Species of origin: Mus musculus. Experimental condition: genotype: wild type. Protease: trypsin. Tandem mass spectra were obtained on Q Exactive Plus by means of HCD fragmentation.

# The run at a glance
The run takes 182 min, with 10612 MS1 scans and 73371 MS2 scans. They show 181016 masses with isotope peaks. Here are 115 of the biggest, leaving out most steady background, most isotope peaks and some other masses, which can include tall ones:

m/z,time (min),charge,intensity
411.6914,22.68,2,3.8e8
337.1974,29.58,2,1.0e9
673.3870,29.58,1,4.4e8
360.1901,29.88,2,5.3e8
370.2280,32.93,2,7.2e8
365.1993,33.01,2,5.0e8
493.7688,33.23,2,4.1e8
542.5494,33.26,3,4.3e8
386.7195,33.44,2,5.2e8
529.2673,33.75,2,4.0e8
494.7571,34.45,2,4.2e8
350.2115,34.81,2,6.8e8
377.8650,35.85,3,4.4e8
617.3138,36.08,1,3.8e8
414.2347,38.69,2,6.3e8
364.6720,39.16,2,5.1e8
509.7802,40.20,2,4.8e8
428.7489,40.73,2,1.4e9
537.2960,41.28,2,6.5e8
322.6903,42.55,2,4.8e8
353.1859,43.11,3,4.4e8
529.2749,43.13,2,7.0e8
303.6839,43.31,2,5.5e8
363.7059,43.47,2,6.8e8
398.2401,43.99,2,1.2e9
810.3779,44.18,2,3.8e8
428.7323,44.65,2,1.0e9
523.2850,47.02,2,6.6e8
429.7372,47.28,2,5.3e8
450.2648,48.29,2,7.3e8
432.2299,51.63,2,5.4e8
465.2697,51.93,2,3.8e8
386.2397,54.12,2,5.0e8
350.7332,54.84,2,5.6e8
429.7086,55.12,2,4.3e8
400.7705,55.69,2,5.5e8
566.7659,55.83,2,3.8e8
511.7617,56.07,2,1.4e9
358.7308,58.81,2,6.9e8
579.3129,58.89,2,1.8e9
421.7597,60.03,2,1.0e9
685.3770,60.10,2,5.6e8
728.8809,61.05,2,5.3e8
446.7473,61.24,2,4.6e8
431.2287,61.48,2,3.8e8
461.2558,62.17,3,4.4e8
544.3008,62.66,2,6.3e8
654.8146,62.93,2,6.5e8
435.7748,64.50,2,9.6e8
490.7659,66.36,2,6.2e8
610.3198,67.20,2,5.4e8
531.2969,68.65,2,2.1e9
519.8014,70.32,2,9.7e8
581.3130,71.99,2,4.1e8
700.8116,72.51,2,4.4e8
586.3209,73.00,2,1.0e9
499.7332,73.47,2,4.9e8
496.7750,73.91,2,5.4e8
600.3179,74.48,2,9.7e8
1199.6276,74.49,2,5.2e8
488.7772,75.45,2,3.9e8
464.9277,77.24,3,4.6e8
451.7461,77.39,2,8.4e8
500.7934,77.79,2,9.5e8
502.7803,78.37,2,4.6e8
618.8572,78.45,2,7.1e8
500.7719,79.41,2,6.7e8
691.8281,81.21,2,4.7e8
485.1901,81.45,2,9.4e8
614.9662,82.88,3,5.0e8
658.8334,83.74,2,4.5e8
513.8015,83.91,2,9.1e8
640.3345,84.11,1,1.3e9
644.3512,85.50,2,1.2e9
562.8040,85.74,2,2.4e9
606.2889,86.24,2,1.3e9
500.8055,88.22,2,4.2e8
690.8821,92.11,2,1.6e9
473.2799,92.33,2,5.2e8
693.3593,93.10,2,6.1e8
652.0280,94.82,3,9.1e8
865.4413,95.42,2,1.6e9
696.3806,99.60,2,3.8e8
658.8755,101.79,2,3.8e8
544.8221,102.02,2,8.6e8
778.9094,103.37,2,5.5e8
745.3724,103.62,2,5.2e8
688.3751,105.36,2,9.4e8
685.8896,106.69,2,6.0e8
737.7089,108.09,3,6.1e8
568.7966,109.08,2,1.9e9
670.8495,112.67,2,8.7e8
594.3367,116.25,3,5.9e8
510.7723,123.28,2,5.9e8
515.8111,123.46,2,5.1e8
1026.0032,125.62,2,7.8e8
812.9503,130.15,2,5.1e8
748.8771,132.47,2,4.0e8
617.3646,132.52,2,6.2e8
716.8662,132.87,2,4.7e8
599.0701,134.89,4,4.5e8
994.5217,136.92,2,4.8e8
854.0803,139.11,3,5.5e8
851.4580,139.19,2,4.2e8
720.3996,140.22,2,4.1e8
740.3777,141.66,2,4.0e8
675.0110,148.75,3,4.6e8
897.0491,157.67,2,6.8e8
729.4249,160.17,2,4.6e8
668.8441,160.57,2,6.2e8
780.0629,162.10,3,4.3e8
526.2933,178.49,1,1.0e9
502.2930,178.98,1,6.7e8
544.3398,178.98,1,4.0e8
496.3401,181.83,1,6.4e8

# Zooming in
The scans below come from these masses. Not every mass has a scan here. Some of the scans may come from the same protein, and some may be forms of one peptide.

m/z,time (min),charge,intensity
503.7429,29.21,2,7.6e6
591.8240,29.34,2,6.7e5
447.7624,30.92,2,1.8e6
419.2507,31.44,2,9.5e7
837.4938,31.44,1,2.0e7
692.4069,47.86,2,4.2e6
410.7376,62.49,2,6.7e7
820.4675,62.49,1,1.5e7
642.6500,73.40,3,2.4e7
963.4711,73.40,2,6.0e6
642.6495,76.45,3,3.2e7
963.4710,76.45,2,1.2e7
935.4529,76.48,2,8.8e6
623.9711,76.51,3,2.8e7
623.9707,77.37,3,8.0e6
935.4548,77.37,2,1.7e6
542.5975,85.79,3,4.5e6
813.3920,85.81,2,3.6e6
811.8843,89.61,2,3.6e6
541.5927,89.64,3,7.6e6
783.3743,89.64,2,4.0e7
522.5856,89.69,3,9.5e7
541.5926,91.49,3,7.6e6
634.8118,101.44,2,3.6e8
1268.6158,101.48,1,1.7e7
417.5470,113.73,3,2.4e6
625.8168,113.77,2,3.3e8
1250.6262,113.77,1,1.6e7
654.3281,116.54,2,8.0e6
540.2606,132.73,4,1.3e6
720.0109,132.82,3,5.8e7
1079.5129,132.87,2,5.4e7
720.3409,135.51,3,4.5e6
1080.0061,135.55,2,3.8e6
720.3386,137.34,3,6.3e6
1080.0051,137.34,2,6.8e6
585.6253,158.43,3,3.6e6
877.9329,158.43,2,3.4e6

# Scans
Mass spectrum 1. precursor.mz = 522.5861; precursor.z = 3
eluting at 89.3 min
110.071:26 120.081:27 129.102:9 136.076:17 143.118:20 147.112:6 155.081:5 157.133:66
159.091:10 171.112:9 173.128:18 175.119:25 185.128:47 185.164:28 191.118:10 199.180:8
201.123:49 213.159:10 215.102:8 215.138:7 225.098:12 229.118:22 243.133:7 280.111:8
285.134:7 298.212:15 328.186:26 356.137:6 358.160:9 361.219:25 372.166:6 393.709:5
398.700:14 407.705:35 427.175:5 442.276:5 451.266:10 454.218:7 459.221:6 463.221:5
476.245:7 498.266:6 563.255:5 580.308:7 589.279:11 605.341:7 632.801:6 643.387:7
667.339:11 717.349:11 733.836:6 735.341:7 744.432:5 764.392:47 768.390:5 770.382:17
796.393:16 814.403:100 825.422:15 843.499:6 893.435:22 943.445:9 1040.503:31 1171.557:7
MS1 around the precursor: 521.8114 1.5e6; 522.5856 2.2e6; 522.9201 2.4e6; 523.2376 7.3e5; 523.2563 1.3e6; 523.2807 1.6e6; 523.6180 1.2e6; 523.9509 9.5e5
Annotated peaks: 175.119 is y1, 451.266 is y3, 580.308 is y4, 667.339 is y5, 764.392 is y6, 893.435 is y7, 1040.503 is y8, 589.279 is y9++, 632.801 is y10++, 733.836 is y12++, 171.112 is b2, 143.118 is a2, 356.137 is MSH internal, 372.166 is SHF internal, 427.175 is AMSH internal, 110.071 is imm. H, 120.081 is imm. F, 136.076 is imm. Y
Peptide candidates:
#1 VAMSHFEPSEYIR, 0.99

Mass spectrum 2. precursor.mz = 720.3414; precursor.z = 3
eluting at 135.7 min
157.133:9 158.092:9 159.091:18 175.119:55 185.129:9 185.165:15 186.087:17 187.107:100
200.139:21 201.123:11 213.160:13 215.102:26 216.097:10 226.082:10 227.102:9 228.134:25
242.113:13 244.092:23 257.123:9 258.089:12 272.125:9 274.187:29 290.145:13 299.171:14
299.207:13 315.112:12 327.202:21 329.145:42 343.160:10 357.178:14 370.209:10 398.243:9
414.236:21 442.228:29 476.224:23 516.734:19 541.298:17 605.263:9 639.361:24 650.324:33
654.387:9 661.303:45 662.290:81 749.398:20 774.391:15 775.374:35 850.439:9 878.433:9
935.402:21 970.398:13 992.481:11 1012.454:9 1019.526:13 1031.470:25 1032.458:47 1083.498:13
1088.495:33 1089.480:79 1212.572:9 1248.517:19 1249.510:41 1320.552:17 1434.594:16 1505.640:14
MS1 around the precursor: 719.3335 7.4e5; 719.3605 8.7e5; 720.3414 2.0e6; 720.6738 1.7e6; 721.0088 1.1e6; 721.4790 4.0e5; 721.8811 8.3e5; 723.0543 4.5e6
Annotated peaks: 175.119 is y1, 290.145 is y2, 476.224 is y3, 605.263 is y4, 662.290 is y5, 775.374 is y6, 935.402 is y7, 1032.458 is y8, 516.734 is y8++, 1089.480 is y9, 1249.510 is y10, 1320.552 is y11, 1434.594 is y12, 1505.640 is y13, 215.102 is b2, 272.125 is b3, 329.145 is b4, 442.228 is b5, 541.298 is b6, 654.387 is b7, 158.092 is y1-NH3, 187.107 is a2, 414.236 is a5, 157.133 is LA-CO internal, 185.129 is LA internal, 185.165 is IV-CO internal, 186.087 is AN internal, 213.160 is IV internal, 228.134 is GGI internal, 257.123 is ANA internal, 258.089 is PC(cam) internal, 299.171 is LAN internal, 315.112 is C(cam)GP internal, 327.202 is VGGI internal, 370.209 is LANA internal, 398.243 is VLAN internal, 159.091 is imm. W
Peptide candidates:
#1 DVGGIVLANAC(cam)GPC(cam)IGQ(deam)WDR, 0.99

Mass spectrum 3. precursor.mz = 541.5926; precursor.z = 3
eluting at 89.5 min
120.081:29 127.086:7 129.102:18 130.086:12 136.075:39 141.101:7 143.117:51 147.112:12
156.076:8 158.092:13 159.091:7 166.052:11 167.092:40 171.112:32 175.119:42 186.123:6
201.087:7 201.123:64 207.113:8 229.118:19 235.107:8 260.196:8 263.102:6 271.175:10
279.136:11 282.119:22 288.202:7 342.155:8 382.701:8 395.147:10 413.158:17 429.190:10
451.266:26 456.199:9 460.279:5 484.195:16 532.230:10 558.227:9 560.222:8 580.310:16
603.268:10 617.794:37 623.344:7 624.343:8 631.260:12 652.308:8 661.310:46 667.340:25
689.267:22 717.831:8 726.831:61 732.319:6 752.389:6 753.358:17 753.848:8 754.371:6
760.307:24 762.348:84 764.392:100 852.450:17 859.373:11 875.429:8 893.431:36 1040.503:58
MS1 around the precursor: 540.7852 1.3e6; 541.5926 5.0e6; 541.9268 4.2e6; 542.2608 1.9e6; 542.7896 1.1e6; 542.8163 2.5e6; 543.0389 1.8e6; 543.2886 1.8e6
Against scan 1, this peptide measures about 57.02 Da heavier. Recurring here: scan 1's b2, y1, y3, y4, y5, y6, y7 and y8. Moved by the same mass, divided by the ion's charge: scan 1's y9++ to 617.794, y10++ to 661.310, y12++ to 762.348.
Annotated peaks: 175.119 is y1, 288.202 is y2, 451.266 is y3, 580.310 is y4, 667.340 is y5, 764.392 is y6, 382.701 is y6++, 893.431 is y7, 1040.503 is y8, 617.794 is y9++, 661.310 is y10++, 726.831 is y11++, 762.348 is y12++, 171.112 is b2, 859.373 is b7, 158.092 is y1-NH3, 271.175 is y2-NH3, 875.429 is y7-H2O, 652.308 is y10-H2O++, 717.831 is y11-H2O++, 143.117 is a2, 282.119 is SH(cam) internal, 342.155 is H(cam)F internal, 395.147 is MSH(cam)-H2O internal, 413.158 is MSH(cam) internal, 429.190 is SH(cam)F internal, 484.195 is AMSH(cam) internal, 558.227 is SH(cam)FE internal, 120.081 is imm. F, 136.075 is imm. Y
Peptide candidates:
#1 VAMSH(cam)FEPSEYIR, 0.90

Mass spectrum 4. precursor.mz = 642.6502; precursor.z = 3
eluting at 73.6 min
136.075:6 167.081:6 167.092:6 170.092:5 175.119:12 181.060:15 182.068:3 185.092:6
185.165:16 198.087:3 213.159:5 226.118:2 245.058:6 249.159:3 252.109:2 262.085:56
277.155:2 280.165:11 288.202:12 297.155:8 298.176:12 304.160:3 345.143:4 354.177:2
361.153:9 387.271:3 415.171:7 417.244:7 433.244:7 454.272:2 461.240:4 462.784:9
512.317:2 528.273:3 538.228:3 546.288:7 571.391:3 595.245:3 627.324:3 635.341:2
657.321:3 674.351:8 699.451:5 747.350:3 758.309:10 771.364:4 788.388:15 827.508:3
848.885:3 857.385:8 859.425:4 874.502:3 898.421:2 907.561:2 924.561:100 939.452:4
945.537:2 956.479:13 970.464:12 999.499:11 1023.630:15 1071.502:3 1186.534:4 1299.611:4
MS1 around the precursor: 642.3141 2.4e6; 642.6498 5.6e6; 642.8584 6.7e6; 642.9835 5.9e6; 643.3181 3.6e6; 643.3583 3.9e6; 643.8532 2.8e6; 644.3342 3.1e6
Annotated peaks: 175.119 is y1, 304.160 is y2, 417.244 is y3, 546.288 is y4, 674.351 is y5, 788.388 is y6, 859.425 is y7, 956.479 is y8, 1071.502 is y9, 1186.534 is y10, 1299.611 is y11, 747.350 is y12++, 857.385 is y14++, 213.159 is b2, 433.244 is b4, 627.324 is b5, 970.464 is b8, 528.273 is y4-H2O, 657.321 is y5-NH3, 771.364 is y6-NH3, 939.452 is y8-NH3, 848.885 is y14-NH3++, 898.421 is y15-NH3++, 185.165 is a2, 415.171 is YGH(cam) internal, 538.228 is H(cam)LDD internal, 136.075 is imm. Y
Peptide candidates:
#1 IVYGH(cam)LDDPANQEIER, 0.70

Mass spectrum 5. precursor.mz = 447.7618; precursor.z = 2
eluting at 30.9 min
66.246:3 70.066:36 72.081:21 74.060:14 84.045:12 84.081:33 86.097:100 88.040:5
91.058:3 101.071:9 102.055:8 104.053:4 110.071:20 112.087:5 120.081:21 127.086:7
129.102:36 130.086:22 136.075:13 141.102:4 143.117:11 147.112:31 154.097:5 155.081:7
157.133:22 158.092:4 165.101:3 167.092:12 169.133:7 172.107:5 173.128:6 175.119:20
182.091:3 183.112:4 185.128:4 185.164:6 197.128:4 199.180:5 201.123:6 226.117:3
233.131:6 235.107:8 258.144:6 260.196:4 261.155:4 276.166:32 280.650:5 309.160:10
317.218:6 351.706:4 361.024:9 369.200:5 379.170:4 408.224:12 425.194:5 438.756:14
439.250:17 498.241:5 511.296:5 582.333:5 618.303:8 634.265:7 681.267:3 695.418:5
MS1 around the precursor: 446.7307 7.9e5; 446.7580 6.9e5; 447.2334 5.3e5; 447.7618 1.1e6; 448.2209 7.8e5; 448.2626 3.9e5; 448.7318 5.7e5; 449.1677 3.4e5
Annotated peaks: 147.112 is y1, 260.196 is y2, 317.218 is y3, 511.296 is y4, 582.333 is y5, 695.418 is y6, 129.102 is y1-H2O, 130.086 is y1-NH3, 182.091 is b2-H2O, 280.650 is b5-H2O++, 618.303 is b6-NH3, 309.160 is b6-H2O++, 101.071 is a1, 172.107 is a2, 438.756 is prec-H2O++, 439.250 is prec-NH3++, 84.045 is imm. Q-NH3, 84.081 is imm. K-NH3, 86.097 is imm. L/I, 110.071 is imm. H
Peptide candidates:
#1 QALAH(cam)GLK, 0.90

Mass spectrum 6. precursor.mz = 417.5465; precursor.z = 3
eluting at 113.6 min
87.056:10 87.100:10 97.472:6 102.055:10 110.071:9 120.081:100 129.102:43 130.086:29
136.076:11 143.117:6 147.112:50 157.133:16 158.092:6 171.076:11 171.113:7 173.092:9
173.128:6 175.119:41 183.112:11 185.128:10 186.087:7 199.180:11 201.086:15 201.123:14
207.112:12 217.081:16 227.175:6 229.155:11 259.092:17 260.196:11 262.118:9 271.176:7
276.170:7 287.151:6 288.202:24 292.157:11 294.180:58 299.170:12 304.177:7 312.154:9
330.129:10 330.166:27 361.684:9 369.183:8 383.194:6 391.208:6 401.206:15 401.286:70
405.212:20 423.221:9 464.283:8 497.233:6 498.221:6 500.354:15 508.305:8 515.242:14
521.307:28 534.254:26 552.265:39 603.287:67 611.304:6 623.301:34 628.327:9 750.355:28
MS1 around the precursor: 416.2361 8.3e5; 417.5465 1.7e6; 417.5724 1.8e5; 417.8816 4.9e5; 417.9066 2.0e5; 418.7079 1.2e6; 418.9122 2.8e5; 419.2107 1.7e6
Annotated peaks: 147.112 is y1, 294.180 is y2, 423.221 is y3, 552.265 is y4, 623.301 is y5, 312.154 is y5++, 217.081 is b2, 330.166 is b3, 401.206 is b4, 515.242 is b5, 628.327 is b6, 129.102 is y1-H2O, 130.086 is y1-NH3, 276.170 is y2-H2O, 405.212 is y3-H2O, 534.254 is y4-H2O, 383.194 is b4-H2O, 497.233 is b5-H2O, 498.221 is b5-NH3, 611.304 is b6-NH3, 157.133 is IA-CO internal, 158.092 is AN-CO internal, 173.092 is AE-CO internal, 185.128 is IA internal, 186.087 is AN internal, 201.086 is AE internal, 259.092 is EE internal, 299.170 is IAN internal, 330.129 is AEE internal, 87.056 is imm. N, 102.055 is imm. E, 120.081 is imm. F
Peptide candidates:
#1 TDIANLAEEFK, 0.99

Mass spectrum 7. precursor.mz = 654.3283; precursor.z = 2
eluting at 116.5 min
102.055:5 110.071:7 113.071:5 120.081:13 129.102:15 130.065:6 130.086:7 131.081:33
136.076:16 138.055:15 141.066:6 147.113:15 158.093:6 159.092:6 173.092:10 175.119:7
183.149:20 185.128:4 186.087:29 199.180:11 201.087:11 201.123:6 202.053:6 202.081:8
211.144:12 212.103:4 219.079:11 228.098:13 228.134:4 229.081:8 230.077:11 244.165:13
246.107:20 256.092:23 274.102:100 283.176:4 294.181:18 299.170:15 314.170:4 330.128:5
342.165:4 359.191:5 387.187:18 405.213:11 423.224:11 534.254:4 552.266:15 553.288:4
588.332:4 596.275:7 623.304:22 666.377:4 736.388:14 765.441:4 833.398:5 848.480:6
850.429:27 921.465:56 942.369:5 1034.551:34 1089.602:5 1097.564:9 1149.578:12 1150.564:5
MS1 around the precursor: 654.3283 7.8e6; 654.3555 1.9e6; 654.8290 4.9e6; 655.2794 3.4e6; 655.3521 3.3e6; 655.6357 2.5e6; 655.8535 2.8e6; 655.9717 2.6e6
Against scan 6, this peptide measures about 57.02 Da heavier. Shared peaks include that scan's y1, y2, y3, y4 and y5. Moved by the same mass: scan 6's b2 to 274.102, b3 to 387.187.
Annotated peaks: 147.113 is y1, 294.181 is y2, 423.224 is y3, 552.266 is y4, 623.304 is y5, 736.388 is y6, 850.429 is y7, 921.465 is y8, 1034.551 is y9, 1149.578 is y10, 274.102 is b2, 387.187 is b3, 129.102 is y1-H2O, 130.086 is y1-NH3, 405.213 is y3-H2O, 534.254 is y4-H2O, 833.398 is y7-NH3, 256.092 is b2-H2O, 131.081 is a1, 246.107 is a2, 359.191 is a3, 158.093 is AN-CO internal, 173.092 is AE-CO internal, 185.128 is IA internal, 186.087 is AN internal, 201.087 is AE internal, 228.134 is NL internal, 299.170 is IAN internal, 314.170 is LAE internal, 330.128 is AEE internal, 102.055 is imm. E, 120.081 is imm. F
Peptide candidates:
#1 (cam)-TDIANLAEEFK, 0.85

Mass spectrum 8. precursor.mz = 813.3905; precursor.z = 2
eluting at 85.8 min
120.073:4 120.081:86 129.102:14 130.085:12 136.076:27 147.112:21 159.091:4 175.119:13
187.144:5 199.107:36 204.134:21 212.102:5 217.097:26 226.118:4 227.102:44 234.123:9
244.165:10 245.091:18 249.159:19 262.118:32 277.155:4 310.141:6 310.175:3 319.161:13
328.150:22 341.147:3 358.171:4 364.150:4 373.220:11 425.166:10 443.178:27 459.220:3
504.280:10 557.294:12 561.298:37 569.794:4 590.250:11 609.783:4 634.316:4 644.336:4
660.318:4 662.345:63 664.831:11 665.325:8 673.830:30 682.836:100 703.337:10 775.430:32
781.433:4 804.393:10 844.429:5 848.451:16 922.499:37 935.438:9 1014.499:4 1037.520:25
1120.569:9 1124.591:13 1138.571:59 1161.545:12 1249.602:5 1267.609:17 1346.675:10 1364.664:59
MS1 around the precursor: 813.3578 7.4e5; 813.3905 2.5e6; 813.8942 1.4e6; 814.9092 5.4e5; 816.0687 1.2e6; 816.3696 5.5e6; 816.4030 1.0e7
Annotated peaks: 147.112 is y1, 204.134 is y2, 319.161 is y3, 504.280 is y4, 561.298 is y5, 662.345 is y6, 775.430 is y7, 922.499 is y8, 1037.520 is y9, 1138.571 is y10, 569.794 is y10++, 1267.609 is y11, 634.316 is y11++, 1364.664 is y12, 682.836 is y12++, 262.118 is b2, 129.102 is y1-H2O, 130.085 is y1-NH3, 644.336 is y6-H2O, 1120.569 is y10-H2O, 1249.602 is y11-H2O, 673.830 is y12-H2O++, 245.091 is b2-NH3, 234.123 is a2, 804.393 is prec-H2O++, 199.107 is PE-CO internal, 212.102 is NP internal, 227.102 is PE internal, 310.141 is PET-H2O internal, 328.150 is PET internal, 341.147 is NPE internal, 358.171 is GK(cam)D internal, 364.150 is TDF internal, 443.178 is PETD internal, 459.220 is TGK(cam)D internal, 120.081 is imm. F
Peptide candidates:
#1 FNPETDFLTGK(cam)DGK, 0.85

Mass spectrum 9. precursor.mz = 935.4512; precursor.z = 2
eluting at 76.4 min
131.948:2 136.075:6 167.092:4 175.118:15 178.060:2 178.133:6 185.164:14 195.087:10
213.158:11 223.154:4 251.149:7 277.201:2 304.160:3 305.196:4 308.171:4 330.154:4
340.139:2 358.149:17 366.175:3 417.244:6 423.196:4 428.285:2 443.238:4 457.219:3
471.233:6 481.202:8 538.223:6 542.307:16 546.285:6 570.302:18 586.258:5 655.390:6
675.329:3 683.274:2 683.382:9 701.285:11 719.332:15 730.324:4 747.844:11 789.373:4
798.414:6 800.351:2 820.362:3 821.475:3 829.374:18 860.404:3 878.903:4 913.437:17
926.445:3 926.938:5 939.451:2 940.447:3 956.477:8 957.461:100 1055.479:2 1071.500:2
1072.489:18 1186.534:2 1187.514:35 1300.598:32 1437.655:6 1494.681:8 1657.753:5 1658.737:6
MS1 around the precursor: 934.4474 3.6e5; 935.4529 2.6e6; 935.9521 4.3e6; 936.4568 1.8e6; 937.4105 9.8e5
Annotated peaks: 175.118 is y1, 304.160 is y2, 417.244 is y3, 546.285 is y4, 675.329 is y5, 789.373 is y6, 860.404 is y7, 957.461 is y8, 1072.489 is y9, 1187.514 is y10, 1300.598 is y11, 1437.655 is y12, 719.332 is y12++, 1494.681 is y13, 747.844 is y13++, 1657.753 is y14, 829.374 is y14++, 878.903 is y15++, 213.158 is b2, 570.302 is b5, 683.382 is b6, 798.414 is b7, 913.437 is b8, 457.219 is b8++, 939.451 is y8-H2O, 940.447 is y8-NH3, 820.362 is y14-H2O++, 185.164 is a2, 542.307 is a5, 655.390 is a6, 926.445 is prec-H2O++, 926.938 is prec-NH3++, 167.092 is GH-CO internal, 195.087 is GH internal, 223.154 is HL-CO internal, 251.149 is HL internal, 308.171 is GHL internal, 358.149 is YGH internal, 366.175 is HLD internal, 423.196 is GHLD internal, 471.233 is YGHL internal, 481.202 is HLDD internal, 136.075 is imm. Y
Peptide candidates:
#1 IVYGHLDDPANQ(deam)EIER, 0.95

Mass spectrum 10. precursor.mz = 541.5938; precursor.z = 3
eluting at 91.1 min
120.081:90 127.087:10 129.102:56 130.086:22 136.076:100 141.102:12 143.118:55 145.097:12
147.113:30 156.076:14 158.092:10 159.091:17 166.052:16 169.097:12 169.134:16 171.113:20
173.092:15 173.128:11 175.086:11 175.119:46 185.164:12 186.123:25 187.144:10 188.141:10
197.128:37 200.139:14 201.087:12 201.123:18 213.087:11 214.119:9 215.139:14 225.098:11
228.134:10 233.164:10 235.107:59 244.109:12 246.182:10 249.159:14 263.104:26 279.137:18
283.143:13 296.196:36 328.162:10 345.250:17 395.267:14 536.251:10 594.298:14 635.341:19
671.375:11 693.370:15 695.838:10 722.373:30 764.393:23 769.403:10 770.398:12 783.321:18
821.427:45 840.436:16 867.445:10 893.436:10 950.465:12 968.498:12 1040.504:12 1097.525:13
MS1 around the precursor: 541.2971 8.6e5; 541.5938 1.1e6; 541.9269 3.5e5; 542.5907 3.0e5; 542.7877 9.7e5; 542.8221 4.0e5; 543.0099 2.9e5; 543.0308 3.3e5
Annotated peaks: 175.119 is y1, 764.393 is y6, 893.436 is y7, 1040.504 is y8, 171.113 is b2, 158.092 is y1-NH3, 143.118 is a2, 120.081 is imm. F, 136.076 is imm. Y
Peptide candidates:
#1 VAMSH(cam)FEPSEYIR, 0.25
#2 (cam)-VAMSHFEPSEYIR, 0.10
The site of the modification is ambiguous.

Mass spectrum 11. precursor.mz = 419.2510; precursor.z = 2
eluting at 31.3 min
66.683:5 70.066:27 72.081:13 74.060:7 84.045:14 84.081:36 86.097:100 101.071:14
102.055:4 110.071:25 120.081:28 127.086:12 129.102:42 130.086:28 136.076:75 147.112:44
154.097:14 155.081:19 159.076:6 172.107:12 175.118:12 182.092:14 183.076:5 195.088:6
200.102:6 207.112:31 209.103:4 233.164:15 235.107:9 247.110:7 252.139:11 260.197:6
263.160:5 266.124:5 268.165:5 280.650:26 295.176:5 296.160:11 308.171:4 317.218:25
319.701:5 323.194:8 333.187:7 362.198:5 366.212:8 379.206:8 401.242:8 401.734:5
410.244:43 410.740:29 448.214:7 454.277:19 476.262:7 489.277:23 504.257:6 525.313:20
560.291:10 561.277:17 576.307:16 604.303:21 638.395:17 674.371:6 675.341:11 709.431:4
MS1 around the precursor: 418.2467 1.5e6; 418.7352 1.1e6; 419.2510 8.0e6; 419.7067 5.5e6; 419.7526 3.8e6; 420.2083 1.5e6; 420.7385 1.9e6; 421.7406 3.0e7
Compared with scan 5, the neutral mass is about 57.02 Da lighter. Recurring here: that scan's y1, y2 and y3. Shifted by that mass: that scan's y4 to 454.277, y5 to 525.313, y6 to 638.395.
Annotated peaks: 147.112 is y1, 260.197 is y2, 317.218 is y3, 454.277 is y4, 525.313 is y5, 263.160 is y5++, 638.395 is y6, 319.701 is y6++, 709.431 is y7, 200.102 is b2, 129.102 is y1-H2O, 130.086 is y1-NH3, 182.092 is b2-H2O, 183.076 is b2-NH3, 295.176 is b3-H2O, 296.160 is b3-NH3, 366.212 is b4-H2O, 504.257 is b5-NH3, 252.139 is b5-H2O++, 560.291 is b6-H2O, 561.277 is b6-NH3, 280.650 is b6-H2O++, 101.071 is a1, 172.107 is a2, 410.244 is prec-H2O++, 410.740 is prec-NH3++, 195.088 is HG internal, 209.103 is AH internal, 266.124 is AHG internal, 308.171 is HGL internal, 379.206 is LAHG internal, 84.045 is imm. Q-NH3, 84.081 is imm. K-NH3, 86.097 is imm. L/I, 110.071 is imm. H
Peptide candidates:
#1 QALAHGLK, 0.99

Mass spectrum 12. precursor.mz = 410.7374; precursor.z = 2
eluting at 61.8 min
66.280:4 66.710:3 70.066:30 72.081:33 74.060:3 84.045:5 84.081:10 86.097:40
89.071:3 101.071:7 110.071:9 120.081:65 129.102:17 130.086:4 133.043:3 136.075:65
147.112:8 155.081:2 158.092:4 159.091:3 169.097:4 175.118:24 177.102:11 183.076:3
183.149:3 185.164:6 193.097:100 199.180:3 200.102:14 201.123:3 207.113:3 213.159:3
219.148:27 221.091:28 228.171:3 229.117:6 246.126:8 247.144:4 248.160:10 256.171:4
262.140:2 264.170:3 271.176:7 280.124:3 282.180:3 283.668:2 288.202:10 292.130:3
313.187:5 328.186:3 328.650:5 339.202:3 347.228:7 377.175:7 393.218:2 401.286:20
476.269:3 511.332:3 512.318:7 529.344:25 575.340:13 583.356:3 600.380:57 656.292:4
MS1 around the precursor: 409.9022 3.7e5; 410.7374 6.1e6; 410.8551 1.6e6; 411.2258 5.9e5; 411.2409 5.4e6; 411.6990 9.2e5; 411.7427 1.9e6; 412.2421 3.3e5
Annotated peaks: 175.118 is y1, 288.202 is y2, 401.286 is y3, 529.344 is y4, 600.380 is y5, 221.091 is b2, 292.130 is b3, 158.092 is y1-NH3, 271.176 is y2-NH3, 511.332 is y4-H2O, 512.318 is y4-NH3, 583.356 is y5-NH3, 193.097 is a2, 200.102 is AQ internal, 313.187 is AQI internal, 84.045 is imm. Q-NH3, 86.097 is imm. L/I, 101.071 is imm. Q, 136.075 is imm. Y
Peptide candidates:
#1 GYAQILR, 0.98

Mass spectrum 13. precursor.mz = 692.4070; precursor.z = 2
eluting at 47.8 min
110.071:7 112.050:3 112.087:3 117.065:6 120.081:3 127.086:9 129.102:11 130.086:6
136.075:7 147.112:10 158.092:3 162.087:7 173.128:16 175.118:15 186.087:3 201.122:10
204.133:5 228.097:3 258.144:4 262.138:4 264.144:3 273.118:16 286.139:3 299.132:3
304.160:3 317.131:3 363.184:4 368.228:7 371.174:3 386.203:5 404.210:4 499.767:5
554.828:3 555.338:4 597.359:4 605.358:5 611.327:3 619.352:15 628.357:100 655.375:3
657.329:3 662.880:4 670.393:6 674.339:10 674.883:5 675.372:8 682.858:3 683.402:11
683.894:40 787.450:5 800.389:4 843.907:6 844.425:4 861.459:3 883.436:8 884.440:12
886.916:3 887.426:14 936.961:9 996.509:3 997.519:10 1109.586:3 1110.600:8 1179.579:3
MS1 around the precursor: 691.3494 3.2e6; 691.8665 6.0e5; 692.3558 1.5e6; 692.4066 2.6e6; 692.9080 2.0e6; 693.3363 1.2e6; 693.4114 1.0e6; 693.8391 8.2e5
Annotated peaks: 147.112 is y1, 363.184 is y3, 787.450 is y7, 597.359 is b4, 554.828 is b9++, 619.352 is b10++, 129.102 is y1-H2O, 130.086 is y1-NH3, 258.144 is y2-H2O, 683.402 is prec-H2O++, 683.894 is prec-NH3++, 112.087 is imm. R-NH3
Peptide candidates:
#1 (cam)-RLNRPLTLSEK, 0.35

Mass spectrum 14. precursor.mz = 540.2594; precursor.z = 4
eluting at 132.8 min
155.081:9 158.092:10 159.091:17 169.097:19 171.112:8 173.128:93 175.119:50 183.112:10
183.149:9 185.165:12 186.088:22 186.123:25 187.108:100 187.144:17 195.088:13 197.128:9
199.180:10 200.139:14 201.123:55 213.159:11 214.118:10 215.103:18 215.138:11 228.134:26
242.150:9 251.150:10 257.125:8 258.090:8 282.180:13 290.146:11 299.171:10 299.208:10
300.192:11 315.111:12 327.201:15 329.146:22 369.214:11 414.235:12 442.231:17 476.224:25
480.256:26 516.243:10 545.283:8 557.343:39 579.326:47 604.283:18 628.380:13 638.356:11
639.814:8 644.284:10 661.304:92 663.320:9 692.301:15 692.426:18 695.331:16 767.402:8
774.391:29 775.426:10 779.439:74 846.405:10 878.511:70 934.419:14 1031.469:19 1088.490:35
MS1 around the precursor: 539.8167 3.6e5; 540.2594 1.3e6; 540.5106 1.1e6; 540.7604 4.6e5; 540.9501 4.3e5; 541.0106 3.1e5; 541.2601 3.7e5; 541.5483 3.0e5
Relative to scan 2, the neutral mass is about 0.99 Da lighter. Recurring here: that scan's b2, b4, b5, y1, y2 and y3. Shifted by that mass: that scan's y4 to 604.283, y5 to 661.304, y6 to 774.391, y7 to 934.419, y8 to 1031.469.
Annotated peaks: 175.119 is y1, 290.146 is y2, 476.224 is y3, 604.283 is y4, 661.304 is y5, 774.391 is y6, 934.419 is y7, 1031.469 is y8, 516.243 is y8++, 1088.490 is y9, 215.103 is b2, 329.146 is b4, 442.231 is b5, 158.092 is y1-NH3, 644.284 is y5-NH3, 187.108 is a2, 414.235 is a5, 214.118 is VGG internal, 228.134 is GGI internal, 257.125 is ANA internal, 299.171 is LAN internal, 315.111 is C(cam)GP internal, 327.201 is VGGI internal, 159.091 is imm. W
Peptide candidates:
#1 DVGGIVLANAC(cam)GPC(cam)IGQWDR, 0.99

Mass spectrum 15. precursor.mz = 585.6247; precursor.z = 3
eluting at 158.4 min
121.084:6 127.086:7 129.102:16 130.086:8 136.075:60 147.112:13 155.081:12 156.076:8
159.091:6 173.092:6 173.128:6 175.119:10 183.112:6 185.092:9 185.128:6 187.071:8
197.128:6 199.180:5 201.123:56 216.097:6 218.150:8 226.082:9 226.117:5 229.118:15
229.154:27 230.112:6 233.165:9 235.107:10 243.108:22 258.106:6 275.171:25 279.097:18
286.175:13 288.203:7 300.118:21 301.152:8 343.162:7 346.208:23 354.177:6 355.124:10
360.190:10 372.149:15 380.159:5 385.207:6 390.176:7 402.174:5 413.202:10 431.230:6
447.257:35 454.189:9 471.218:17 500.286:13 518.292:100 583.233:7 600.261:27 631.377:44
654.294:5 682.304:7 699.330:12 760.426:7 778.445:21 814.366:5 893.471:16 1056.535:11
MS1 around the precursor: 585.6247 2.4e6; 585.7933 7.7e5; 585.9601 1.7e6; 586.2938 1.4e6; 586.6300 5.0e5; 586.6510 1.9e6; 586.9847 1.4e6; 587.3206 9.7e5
Annotated peaks: 147.112 is y1, 218.150 is y2, 275.171 is y3, 346.208 is y4, 447.257 is y5, 518.292 is y6, 631.377 is y7, 778.445 is y8, 893.471 is y9, 1056.535 is y10, 229.118 is b2, 343.162 is b3, 471.218 is b4, 600.261 is b5, 699.330 is b6, 129.102 is y1-H2O, 130.086 is y1-NH3, 500.286 is y6-H2O, 454.189 is b4-NH3, 583.233 is b5-NH3, 682.304 is b6-NH3, 201.123 is a2, 155.081 is AT-H2O internal, 173.092 is AT internal, 185.128 is LA internal, 230.112 is TAG internal, 243.108 is NQ internal, 258.106 is QE internal, 279.097 is YN(deam) internal, 286.175 is LAT internal, 301.152 is ATAG internal, 372.149 is NQE internal, 136.075 is imm. Y
Peptide candidates:
#1 DINQEVYN(deam)FLATAGAK, 0.99

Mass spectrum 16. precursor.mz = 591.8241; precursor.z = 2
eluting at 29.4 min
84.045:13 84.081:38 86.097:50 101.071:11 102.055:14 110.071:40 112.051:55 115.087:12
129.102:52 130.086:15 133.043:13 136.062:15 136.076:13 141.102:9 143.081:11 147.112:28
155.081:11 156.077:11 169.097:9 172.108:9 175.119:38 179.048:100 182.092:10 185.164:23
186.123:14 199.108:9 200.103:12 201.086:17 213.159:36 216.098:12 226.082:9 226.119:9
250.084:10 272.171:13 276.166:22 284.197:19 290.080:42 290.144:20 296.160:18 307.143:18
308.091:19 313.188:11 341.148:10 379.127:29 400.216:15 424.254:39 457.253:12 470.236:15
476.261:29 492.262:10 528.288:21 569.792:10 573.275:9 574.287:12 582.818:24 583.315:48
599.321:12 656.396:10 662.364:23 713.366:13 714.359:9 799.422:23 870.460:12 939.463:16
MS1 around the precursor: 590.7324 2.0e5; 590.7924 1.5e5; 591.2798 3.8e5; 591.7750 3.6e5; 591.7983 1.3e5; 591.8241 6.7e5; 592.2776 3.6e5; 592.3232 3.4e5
Compared with scan 5, this peptide measures about 288.12 Da heavier. The peaks in common include scan 5's y1. Moved by the same mass: scan 5's y4 to 799.422 (y6 here), y5 to 870.460 (y7 here).
Annotated peaks: 147.112 is y1, 307.143 is y2, 492.262 is y3, 662.364 is y5, 799.422 is y6, 400.216 is y6++, 870.460 is y7, 200.103 is b2, 313.188 is b3, 129.102 is y1-H2O, 130.086 is y1-NH3, 182.092 is b2-H2O, 296.160 is b3-NH3, 101.071 is a1, 172.108 is a2, 582.818 is prec-H2O++, 583.315 is prec-NH3++, 84.045 is imm. Q-NH3, 84.081 is imm. K-NH3, 86.097 is imm. L/I, 110.071 is imm. H, 133.043 is imm. C(cam)
Peptide candidates:
#1 QALAHGLK(cam)C(cam)K, 0.90

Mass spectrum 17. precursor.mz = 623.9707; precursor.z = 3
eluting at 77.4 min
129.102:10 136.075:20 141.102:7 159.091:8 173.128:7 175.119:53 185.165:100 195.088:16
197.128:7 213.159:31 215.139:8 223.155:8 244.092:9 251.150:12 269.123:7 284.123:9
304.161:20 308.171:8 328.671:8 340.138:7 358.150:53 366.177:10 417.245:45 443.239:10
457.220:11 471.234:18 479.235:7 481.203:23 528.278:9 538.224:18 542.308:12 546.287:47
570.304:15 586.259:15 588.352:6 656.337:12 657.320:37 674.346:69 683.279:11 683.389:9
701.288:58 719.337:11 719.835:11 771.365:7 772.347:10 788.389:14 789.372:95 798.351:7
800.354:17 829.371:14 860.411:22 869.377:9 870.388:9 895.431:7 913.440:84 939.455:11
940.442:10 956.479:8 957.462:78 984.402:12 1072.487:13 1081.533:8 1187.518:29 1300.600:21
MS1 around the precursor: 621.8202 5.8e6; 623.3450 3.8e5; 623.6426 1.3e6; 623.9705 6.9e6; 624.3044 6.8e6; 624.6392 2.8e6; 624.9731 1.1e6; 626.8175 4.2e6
The same neutral mass as scan 9, at another charge. A modification may sit on another residue here, which would move the fragments between the two sites. Recurring here: scan 9's y6, y7, y8, y9, y10, y11, y12++ and y14++.
Annotated peaks: 175.119 is y1, 304.161 is y2, 417.245 is y3, 546.287 is y4, 674.346 is y5, 789.372 is y6, 860.411 is y7, 957.462 is y8, 479.235 is y8++, 1072.487 is y9, 1187.518 is y10, 1300.600 is y11, 719.337 is y12++, 829.371 is y14++, 213.159 is b2, 570.304 is b5, 683.389 is b6, 913.440 is b8, 457.220 is b8++, 1081.533 is b10, 528.278 is y4-H2O, 656.337 is y5-H2O, 657.320 is y5-NH3, 328.671 is y5-H2O++, 771.365 is y6-H2O, 772.347 is y6-NH3, 939.455 is y8-H2O, 940.442 is y8-NH3, 870.388 is y15-NH3++, 895.431 is b8-H2O, 185.165 is a2, 542.308 is a5, 195.088 is GH internal, 223.155 is HL-CO internal, 244.092 is N(deam)Q internal, 251.150 is HL internal, 284.123 is DPA internal, 308.171 is GHL internal, 358.150 is YGH internal, 366.177 is HLD internal, 471.234 is YGHL internal, 481.203 is HLDD internal, 136.075 is imm. Y, 719.835 is y12++ M+1
Peptide candidates:
#1 IVYGHLDDPAN(deam)QEIER, 0.99

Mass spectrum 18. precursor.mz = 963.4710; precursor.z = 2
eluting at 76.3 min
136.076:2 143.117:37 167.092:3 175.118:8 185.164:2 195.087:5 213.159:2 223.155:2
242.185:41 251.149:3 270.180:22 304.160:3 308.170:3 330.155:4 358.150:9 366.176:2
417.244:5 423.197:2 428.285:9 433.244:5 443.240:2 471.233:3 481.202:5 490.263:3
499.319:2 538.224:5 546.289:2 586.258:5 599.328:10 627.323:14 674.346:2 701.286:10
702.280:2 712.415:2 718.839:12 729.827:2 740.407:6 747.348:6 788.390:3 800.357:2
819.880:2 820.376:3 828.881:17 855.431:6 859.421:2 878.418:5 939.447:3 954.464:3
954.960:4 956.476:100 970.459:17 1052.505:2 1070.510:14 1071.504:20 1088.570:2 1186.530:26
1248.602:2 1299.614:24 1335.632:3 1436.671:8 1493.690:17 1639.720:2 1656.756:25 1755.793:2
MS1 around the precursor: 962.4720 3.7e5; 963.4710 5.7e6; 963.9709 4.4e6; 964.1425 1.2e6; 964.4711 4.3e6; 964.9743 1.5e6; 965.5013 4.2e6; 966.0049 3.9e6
Relative to scan 17, this peptide measures about 56.04 Da heavier. Shared peaks include scan 17's y1, y2, y3, y4 and y5. Moved by the same mass, divided by the ion's charge: that scan's y12++ to 747.348 (y13++ here).
Annotated peaks: 175.118 is y1, 304.160 is y2, 417.244 is y3, 546.289 is y4, 674.346 is y5, 788.390 is y6, 859.421 is y7, 956.476 is y8, 1071.504 is y9, 1186.530 is y10, 1299.614 is y11, 1436.671 is y12, 718.839 is y12++, 1493.690 is y13, 747.348 is y13++, 1656.756 is y14, 828.881 is y14++, 878.418 is y15++, 270.180 is b2, 433.244 is b3, 490.263 is b4, 627.323 is b5, 740.407 is b6, 855.431 is b7, 970.459 is b8, 939.447 is y8-NH3, 1639.720 is y14-NH3, 819.880 is y14-H2O++, 820.376 is y14-NH3++, 143.117 is a1, 242.185 is a2, 599.328 is a5, 712.415 is a6, 954.464 is prec-H2O++, 954.960 is prec-NH3++, 167.092 is GH-CO internal, 195.087 is GH internal, 223.155 is HL-CO internal, 251.149 is HL internal, 308.170 is GHL internal, 358.150 is YGH internal, 366.176 is HLD internal, 423.197 is GHLD internal, 471.233 is YGHL internal, 481.202 is HLDD internal, 136.076 is imm. Y
Peptide candidates:
#1 (cam)-IVYGHLDDPANQEIER, 0.85

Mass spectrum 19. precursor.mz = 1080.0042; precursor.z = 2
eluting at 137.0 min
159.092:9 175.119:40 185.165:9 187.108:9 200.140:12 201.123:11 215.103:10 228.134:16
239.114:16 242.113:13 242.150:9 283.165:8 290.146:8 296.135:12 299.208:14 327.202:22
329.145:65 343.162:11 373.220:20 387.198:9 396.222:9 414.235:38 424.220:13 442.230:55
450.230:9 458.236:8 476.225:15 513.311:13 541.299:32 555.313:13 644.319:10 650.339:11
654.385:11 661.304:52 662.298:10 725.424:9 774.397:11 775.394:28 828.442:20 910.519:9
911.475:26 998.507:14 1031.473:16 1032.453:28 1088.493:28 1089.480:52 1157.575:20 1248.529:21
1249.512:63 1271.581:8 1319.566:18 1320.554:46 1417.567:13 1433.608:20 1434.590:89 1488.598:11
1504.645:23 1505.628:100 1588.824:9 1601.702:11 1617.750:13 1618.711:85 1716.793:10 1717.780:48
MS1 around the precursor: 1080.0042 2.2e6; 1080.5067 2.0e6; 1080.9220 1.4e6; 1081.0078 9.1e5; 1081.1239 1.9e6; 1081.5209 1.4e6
Same neutral mass as scan 2, in a different charge state. A modification may sit on another residue here, which would move the fragments between the two sites. Shared peaks include scan 2's b5, b6, b7, y1, y2, y3, y12 and y13.
Annotated peaks: 175.119 is y1, 290.146 is y2, 476.225 is y3, 661.304 is y5, 774.397 is y6, 1031.473 is y8, 1088.493 is y9, 1248.529 is y10, 1319.566 is y11, 1434.590 is y12, 1505.628 is y13, 1618.711 is y14, 1717.780 is y15, 215.103 is b2, 329.145 is b4, 442.230 is b5, 541.299 is b6, 654.385 is b7, 725.424 is b8, 1417.567 is y12-NH3, 1488.598 is y13-NH3, 424.220 is b5-H2O, 187.108 is a2, 414.235 is a5, 228.134 is GGI internal, 327.202 is VGGI internal, 159.092 is imm. W
Peptide candidates:
#1 DVGGIVLAN(deam)AC(cam)GPC(cam)IGQWDR, 0.85

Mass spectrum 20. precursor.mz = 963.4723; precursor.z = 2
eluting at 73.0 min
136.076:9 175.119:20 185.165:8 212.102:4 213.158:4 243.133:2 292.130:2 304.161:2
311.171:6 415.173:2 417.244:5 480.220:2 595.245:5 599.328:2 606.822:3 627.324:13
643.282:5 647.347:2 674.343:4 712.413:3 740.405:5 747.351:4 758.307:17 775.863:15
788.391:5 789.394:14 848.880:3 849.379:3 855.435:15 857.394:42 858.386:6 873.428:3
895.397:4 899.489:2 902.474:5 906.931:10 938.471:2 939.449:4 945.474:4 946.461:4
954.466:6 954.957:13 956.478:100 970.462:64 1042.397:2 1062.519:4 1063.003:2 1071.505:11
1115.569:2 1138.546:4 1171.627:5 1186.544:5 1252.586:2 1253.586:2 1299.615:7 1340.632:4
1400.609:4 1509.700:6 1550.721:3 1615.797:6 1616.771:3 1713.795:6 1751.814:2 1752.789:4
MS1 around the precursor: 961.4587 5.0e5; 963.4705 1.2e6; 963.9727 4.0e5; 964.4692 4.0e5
The same precursor as scan 18, but 3 min earlier. A modification may sit on another residue here, which would move the fragments between the two sites. Recurring here: scan 18's y2, y3, y5, y6, y8, y9, y10 and y11.
Annotated peaks: 175.119 is y1, 304.161 is y2, 417.244 is y3, 674.343 is y5, 788.391 is y6, 956.478 is y8, 1071.505 is y9, 1186.544 is y10, 1299.615 is y11, 747.351 is y12++, 1550.721 is y13, 775.863 is y13++, 1713.795 is y14, 857.394 is y14++, 906.931 is y15++, 213.158 is b2, 627.324 is b5, 740.405 is b6, 855.435 is b7, 970.462 is b8, 1138.546 is b10, 1252.586 is b11, 1509.700 is b13, 1751.814 is b15, 938.471 is y8-H2O, 939.449 is y8-NH3, 848.880 is y14-NH3++, 185.165 is a2, 599.328 is a5, 712.413 is a6, 954.466 is prec-H2O++, 954.957 is prec-NH3++, 243.133 is EI internal, 415.173 is YGH(cam) internal, 480.220 is GH(cam)LD internal, 136.076 is imm. Y, 849.379 is y14-NH3++ M+1, 1253.586 is b11 M+1
Peptide candidates:
#1 IVYGH(cam)LDDPANQEIER, 0.90

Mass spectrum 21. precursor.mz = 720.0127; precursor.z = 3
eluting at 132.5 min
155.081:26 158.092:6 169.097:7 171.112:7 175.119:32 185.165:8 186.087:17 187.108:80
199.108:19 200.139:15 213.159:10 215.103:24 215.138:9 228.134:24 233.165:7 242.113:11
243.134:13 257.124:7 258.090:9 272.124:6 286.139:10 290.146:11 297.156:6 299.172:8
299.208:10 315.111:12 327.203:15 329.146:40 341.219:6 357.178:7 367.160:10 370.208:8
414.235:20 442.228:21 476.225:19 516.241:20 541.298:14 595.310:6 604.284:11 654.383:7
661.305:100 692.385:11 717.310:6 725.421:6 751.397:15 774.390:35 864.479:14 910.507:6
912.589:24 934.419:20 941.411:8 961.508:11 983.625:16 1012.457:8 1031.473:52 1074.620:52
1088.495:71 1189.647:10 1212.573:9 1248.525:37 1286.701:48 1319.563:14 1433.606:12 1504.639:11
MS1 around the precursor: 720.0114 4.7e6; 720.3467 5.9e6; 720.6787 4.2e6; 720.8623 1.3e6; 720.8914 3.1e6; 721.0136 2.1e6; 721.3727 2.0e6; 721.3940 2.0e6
The same neutral mass as scan 14, at another charge and at about the same time. Shared peaks include that scan's y3, y4, y5, y6, y7, y8, y8++ and y9.
Annotated peaks: 175.119 is y1, 290.146 is y2, 476.225 is y3, 604.284 is y4, 661.305 is y5, 774.390 is y6, 934.419 is y7, 1031.473 is y8, 516.241 is y8++, 1088.495 is y9, 1248.525 is y10, 1319.563 is y11, 1433.606 is y12, 717.310 is y12++, 1504.639 is y13, 215.103 is b2, 272.124 is b3, 329.146 is b4, 442.228 is b5, 541.298 is b6, 654.383 is b7, 725.421 is b8, 910.507 is b10, 158.092 is y1-NH3, 187.108 is a2, 414.235 is a5, 155.081 is GP internal, 171.112 is GI internal, 185.165 is IV-CO internal, 186.087 is AN internal, 213.159 is IV internal, 228.134 is GGI internal, 257.124 is ANA internal, 258.090 is PC(cam) internal, 299.172 is LAN internal, 315.111 is C(cam)GP internal, 327.203 is VGGI internal, 370.208 is LANA internal
Peptide candidates:
#1 DVGGIVLANAC(cam)GPC(cam)IGQWDR, 0.99
Probably mixed in: ADVAVAPLTITLVR (2+), giving 286.139 is b3, 357.178 is b4, 912.589 is y8, 983.625 is y9

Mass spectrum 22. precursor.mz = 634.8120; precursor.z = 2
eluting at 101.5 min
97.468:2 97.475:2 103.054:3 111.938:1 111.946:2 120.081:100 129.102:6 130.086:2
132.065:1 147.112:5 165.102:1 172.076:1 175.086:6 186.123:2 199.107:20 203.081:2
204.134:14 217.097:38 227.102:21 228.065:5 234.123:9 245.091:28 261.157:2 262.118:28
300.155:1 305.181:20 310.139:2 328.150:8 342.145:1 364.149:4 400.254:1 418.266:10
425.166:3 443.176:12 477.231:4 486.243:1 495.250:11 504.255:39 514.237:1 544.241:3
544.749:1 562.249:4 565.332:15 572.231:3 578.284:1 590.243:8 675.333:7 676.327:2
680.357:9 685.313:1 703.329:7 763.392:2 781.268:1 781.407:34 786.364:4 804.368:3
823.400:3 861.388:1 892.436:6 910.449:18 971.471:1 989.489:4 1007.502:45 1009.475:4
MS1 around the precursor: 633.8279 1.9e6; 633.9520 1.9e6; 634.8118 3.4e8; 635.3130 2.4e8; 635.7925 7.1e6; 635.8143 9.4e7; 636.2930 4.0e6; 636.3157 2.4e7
Relative to scan 8, this peptide measures about 357.16 Da lighter. The peaks in common include scan 8's b2, y1 and y2. Moved by the same mass: scan 8's y6 to 305.181 (y3 here), y7 to 418.266 (y4 here), y8 to 565.332 (y5 here), y9 to 680.357 (y6 here), y10 to 781.407 (y7 here).
Annotated peaks: 147.112 is y1, 204.134 is y2, 305.181 is y3, 418.266 is y4, 565.332 is y5, 680.357 is y6, 781.407 is y7, 910.449 is y8, 1007.502 is y9, 504.255 is y9++, 262.118 is b2, 129.102 is y1-H2O, 130.086 is y1-NH3, 186.123 is y2-H2O, 400.254 is y4-H2O, 763.392 is y7-H2O, 892.436 is y8-H2O, 989.489 is y9-H2O, 495.250 is y9-H2O++, 245.091 is b2-NH3, 342.145 is b3-NH3, 572.231 is b5-NH3, 234.123 is a2, 199.107 is PE-CO internal, 227.102 is PE internal, 261.157 is FL internal, 310.139 is PET-H2O internal, 328.150 is PET internal, 364.149 is TDF internal, 443.176 is PETD internal, 477.231 is TDFL internal, 590.243 is PETDF internal, 703.329 is PETDFL internal, 120.081 is imm. F
Peptide candidates:
#1 FNPETDFLTGK, 0.99

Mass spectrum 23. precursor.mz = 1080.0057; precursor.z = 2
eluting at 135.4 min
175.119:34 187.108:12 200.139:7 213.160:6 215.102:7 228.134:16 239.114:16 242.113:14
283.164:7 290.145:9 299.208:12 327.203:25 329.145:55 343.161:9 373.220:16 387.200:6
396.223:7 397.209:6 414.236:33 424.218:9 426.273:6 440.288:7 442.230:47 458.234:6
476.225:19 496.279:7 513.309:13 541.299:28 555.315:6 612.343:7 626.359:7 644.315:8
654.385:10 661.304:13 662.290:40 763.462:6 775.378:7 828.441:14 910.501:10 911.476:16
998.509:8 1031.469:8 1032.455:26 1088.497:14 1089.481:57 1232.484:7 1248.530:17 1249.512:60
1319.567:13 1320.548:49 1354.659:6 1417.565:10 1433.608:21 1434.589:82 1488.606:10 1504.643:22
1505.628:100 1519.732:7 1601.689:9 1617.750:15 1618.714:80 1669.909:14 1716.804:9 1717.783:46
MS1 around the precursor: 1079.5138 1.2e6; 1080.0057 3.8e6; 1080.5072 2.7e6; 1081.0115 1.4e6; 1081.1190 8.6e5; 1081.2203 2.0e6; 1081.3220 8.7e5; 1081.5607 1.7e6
The same precursor as scan 19, but 2 min earlier. A modification may sit on another residue here, which would move the fragments between the two sites. The peaks in common include scan 19's b7, y1, y2, y3, y12, y13, y14 and y15.
Annotated peaks: 175.119 is y1, 290.145 is y2, 476.225 is y3, 662.290 is y5, 775.378 is y6, 1032.455 is y8, 1089.481 is y9, 1249.512 is y10, 1320.548 is y11, 1434.589 is y12, 1505.628 is y13, 1618.714 is y14, 1717.783 is y15, 215.102 is b2, 329.145 is b4, 442.230 is b5, 541.299 is b6, 654.385 is b7, 910.501 is b10, 1232.484 is y10-NH3, 1417.565 is y12-NH3, 1488.606 is y13-NH3, 1601.689 is y14-NH3, 424.218 is b5-H2O, 187.108 is a2, 414.236 is a5, 213.160 is IV internal, 228.134 is GGI internal, 327.203 is VGGI internal
Peptide candidates:
#1 DVGGIVLANAC(cam)GPC(cam)IGQ(deam)WDR, 0.95

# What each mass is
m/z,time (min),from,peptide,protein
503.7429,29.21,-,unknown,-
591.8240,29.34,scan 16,QALAHGLK(cam)C(cam)K,Aco2
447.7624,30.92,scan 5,QALAH(cam)GLK,Aco2
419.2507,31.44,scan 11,QALAHGLK,Aco2
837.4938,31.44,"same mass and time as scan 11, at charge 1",QALAHGLK,Aco2
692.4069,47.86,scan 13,(cam)-RLNRPLTLSEK (only a guess),"Aco2, if the peptide is right"
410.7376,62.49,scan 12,GYAQILR,Aco2
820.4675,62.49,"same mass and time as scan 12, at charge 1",GYAQILR,Aco2
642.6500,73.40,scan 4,IVYGH(cam)LDDPANQEIER (uncertain),"Aco2, if the peptide is right"
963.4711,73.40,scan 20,IVYGH(cam)LDDPANQEIER,Aco2
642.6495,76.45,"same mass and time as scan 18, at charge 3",(cam)-IVYGHLDDPANQEIER,Aco2
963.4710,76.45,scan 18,(cam)-IVYGHLDDPANQEIER,Aco2
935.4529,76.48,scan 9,IVYGHLDDPANQ(deam)EIER,Aco2
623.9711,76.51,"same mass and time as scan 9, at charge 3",IVYGHLDDPANQ(deam)EIER,Aco2
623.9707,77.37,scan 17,IVYGHLDDPAN(deam)QEIER,Aco2
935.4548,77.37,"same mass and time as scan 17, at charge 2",IVYGHLDDPAN(deam)QEIER,Aco2
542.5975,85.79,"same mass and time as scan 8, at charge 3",FNPETDFLTGK(cam)DGK,Aco2
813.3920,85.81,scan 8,FNPETDFLTGK(cam)DGK,Aco2
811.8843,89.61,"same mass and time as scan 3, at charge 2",VAMSH(cam)FEPSEYIR,Aco2
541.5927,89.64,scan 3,VAMSH(cam)FEPSEYIR,Aco2
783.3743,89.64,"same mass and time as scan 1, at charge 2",VAMSHFEPSEYIR,Aco2
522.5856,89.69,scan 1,VAMSHFEPSEYIR,Aco2
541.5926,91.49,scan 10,VAMSH(cam)FEPSEYIR (only a guess),"Aco2, if the peptide is right"
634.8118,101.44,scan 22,FNPETDFLTGK,Aco2
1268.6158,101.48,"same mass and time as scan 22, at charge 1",FNPETDFLTGK,Aco2
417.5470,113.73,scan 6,TDIANLAEEFK,Aco2
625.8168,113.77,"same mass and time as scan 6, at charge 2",TDIANLAEEFK,Aco2
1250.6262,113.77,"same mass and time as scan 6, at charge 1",TDIANLAEEFK,Aco2
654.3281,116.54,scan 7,(cam)-TDIANLAEEFK,Aco2
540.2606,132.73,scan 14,DVGGIVLANAC(cam)GPC(cam)IGQWDR,Aco2
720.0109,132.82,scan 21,DVGGIVLANAC(cam)GPC(cam)IGQWDR,Aco2
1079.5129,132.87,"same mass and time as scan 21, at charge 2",DVGGIVLANAC(cam)GPC(cam)IGQWDR,Aco2
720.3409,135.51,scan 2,DVGGIVLANAC(cam)GPC(cam)IGQ(deam)WDR,Aco2
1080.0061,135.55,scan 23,DVGGIVLANAC(cam)GPC(cam)IGQ(deam)WDR,Aco2
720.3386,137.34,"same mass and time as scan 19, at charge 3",DVGGIVLAN(deam)AC(cam)GPC(cam)IGQWDR,Aco2
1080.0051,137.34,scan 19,DVGGIVLAN(deam)AC(cam)GPC(cam)IGQWDR,Aco2
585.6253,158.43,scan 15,DINQEVYN(deam)FLATAGAK,Aco2
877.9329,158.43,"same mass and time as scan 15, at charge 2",DINQEVYN(deam)FLATAGAK,Aco2

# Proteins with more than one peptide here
- Scans 1, 2, 3, 5, 6, 7, 8, 9, 11, 12, 14, 15, 16, 17, 18, 19, 20, 21, 22 and 23: 10 peptides of Aconitate hydratase, mitochondrial (Aco2, Q99KI0). These scans cover residues 32-44, 69-84, 145-160, 313-323, 402-411, 431-457 and 507-520 of its 780 residues. Scans 4, 10 and 13 may belong here too.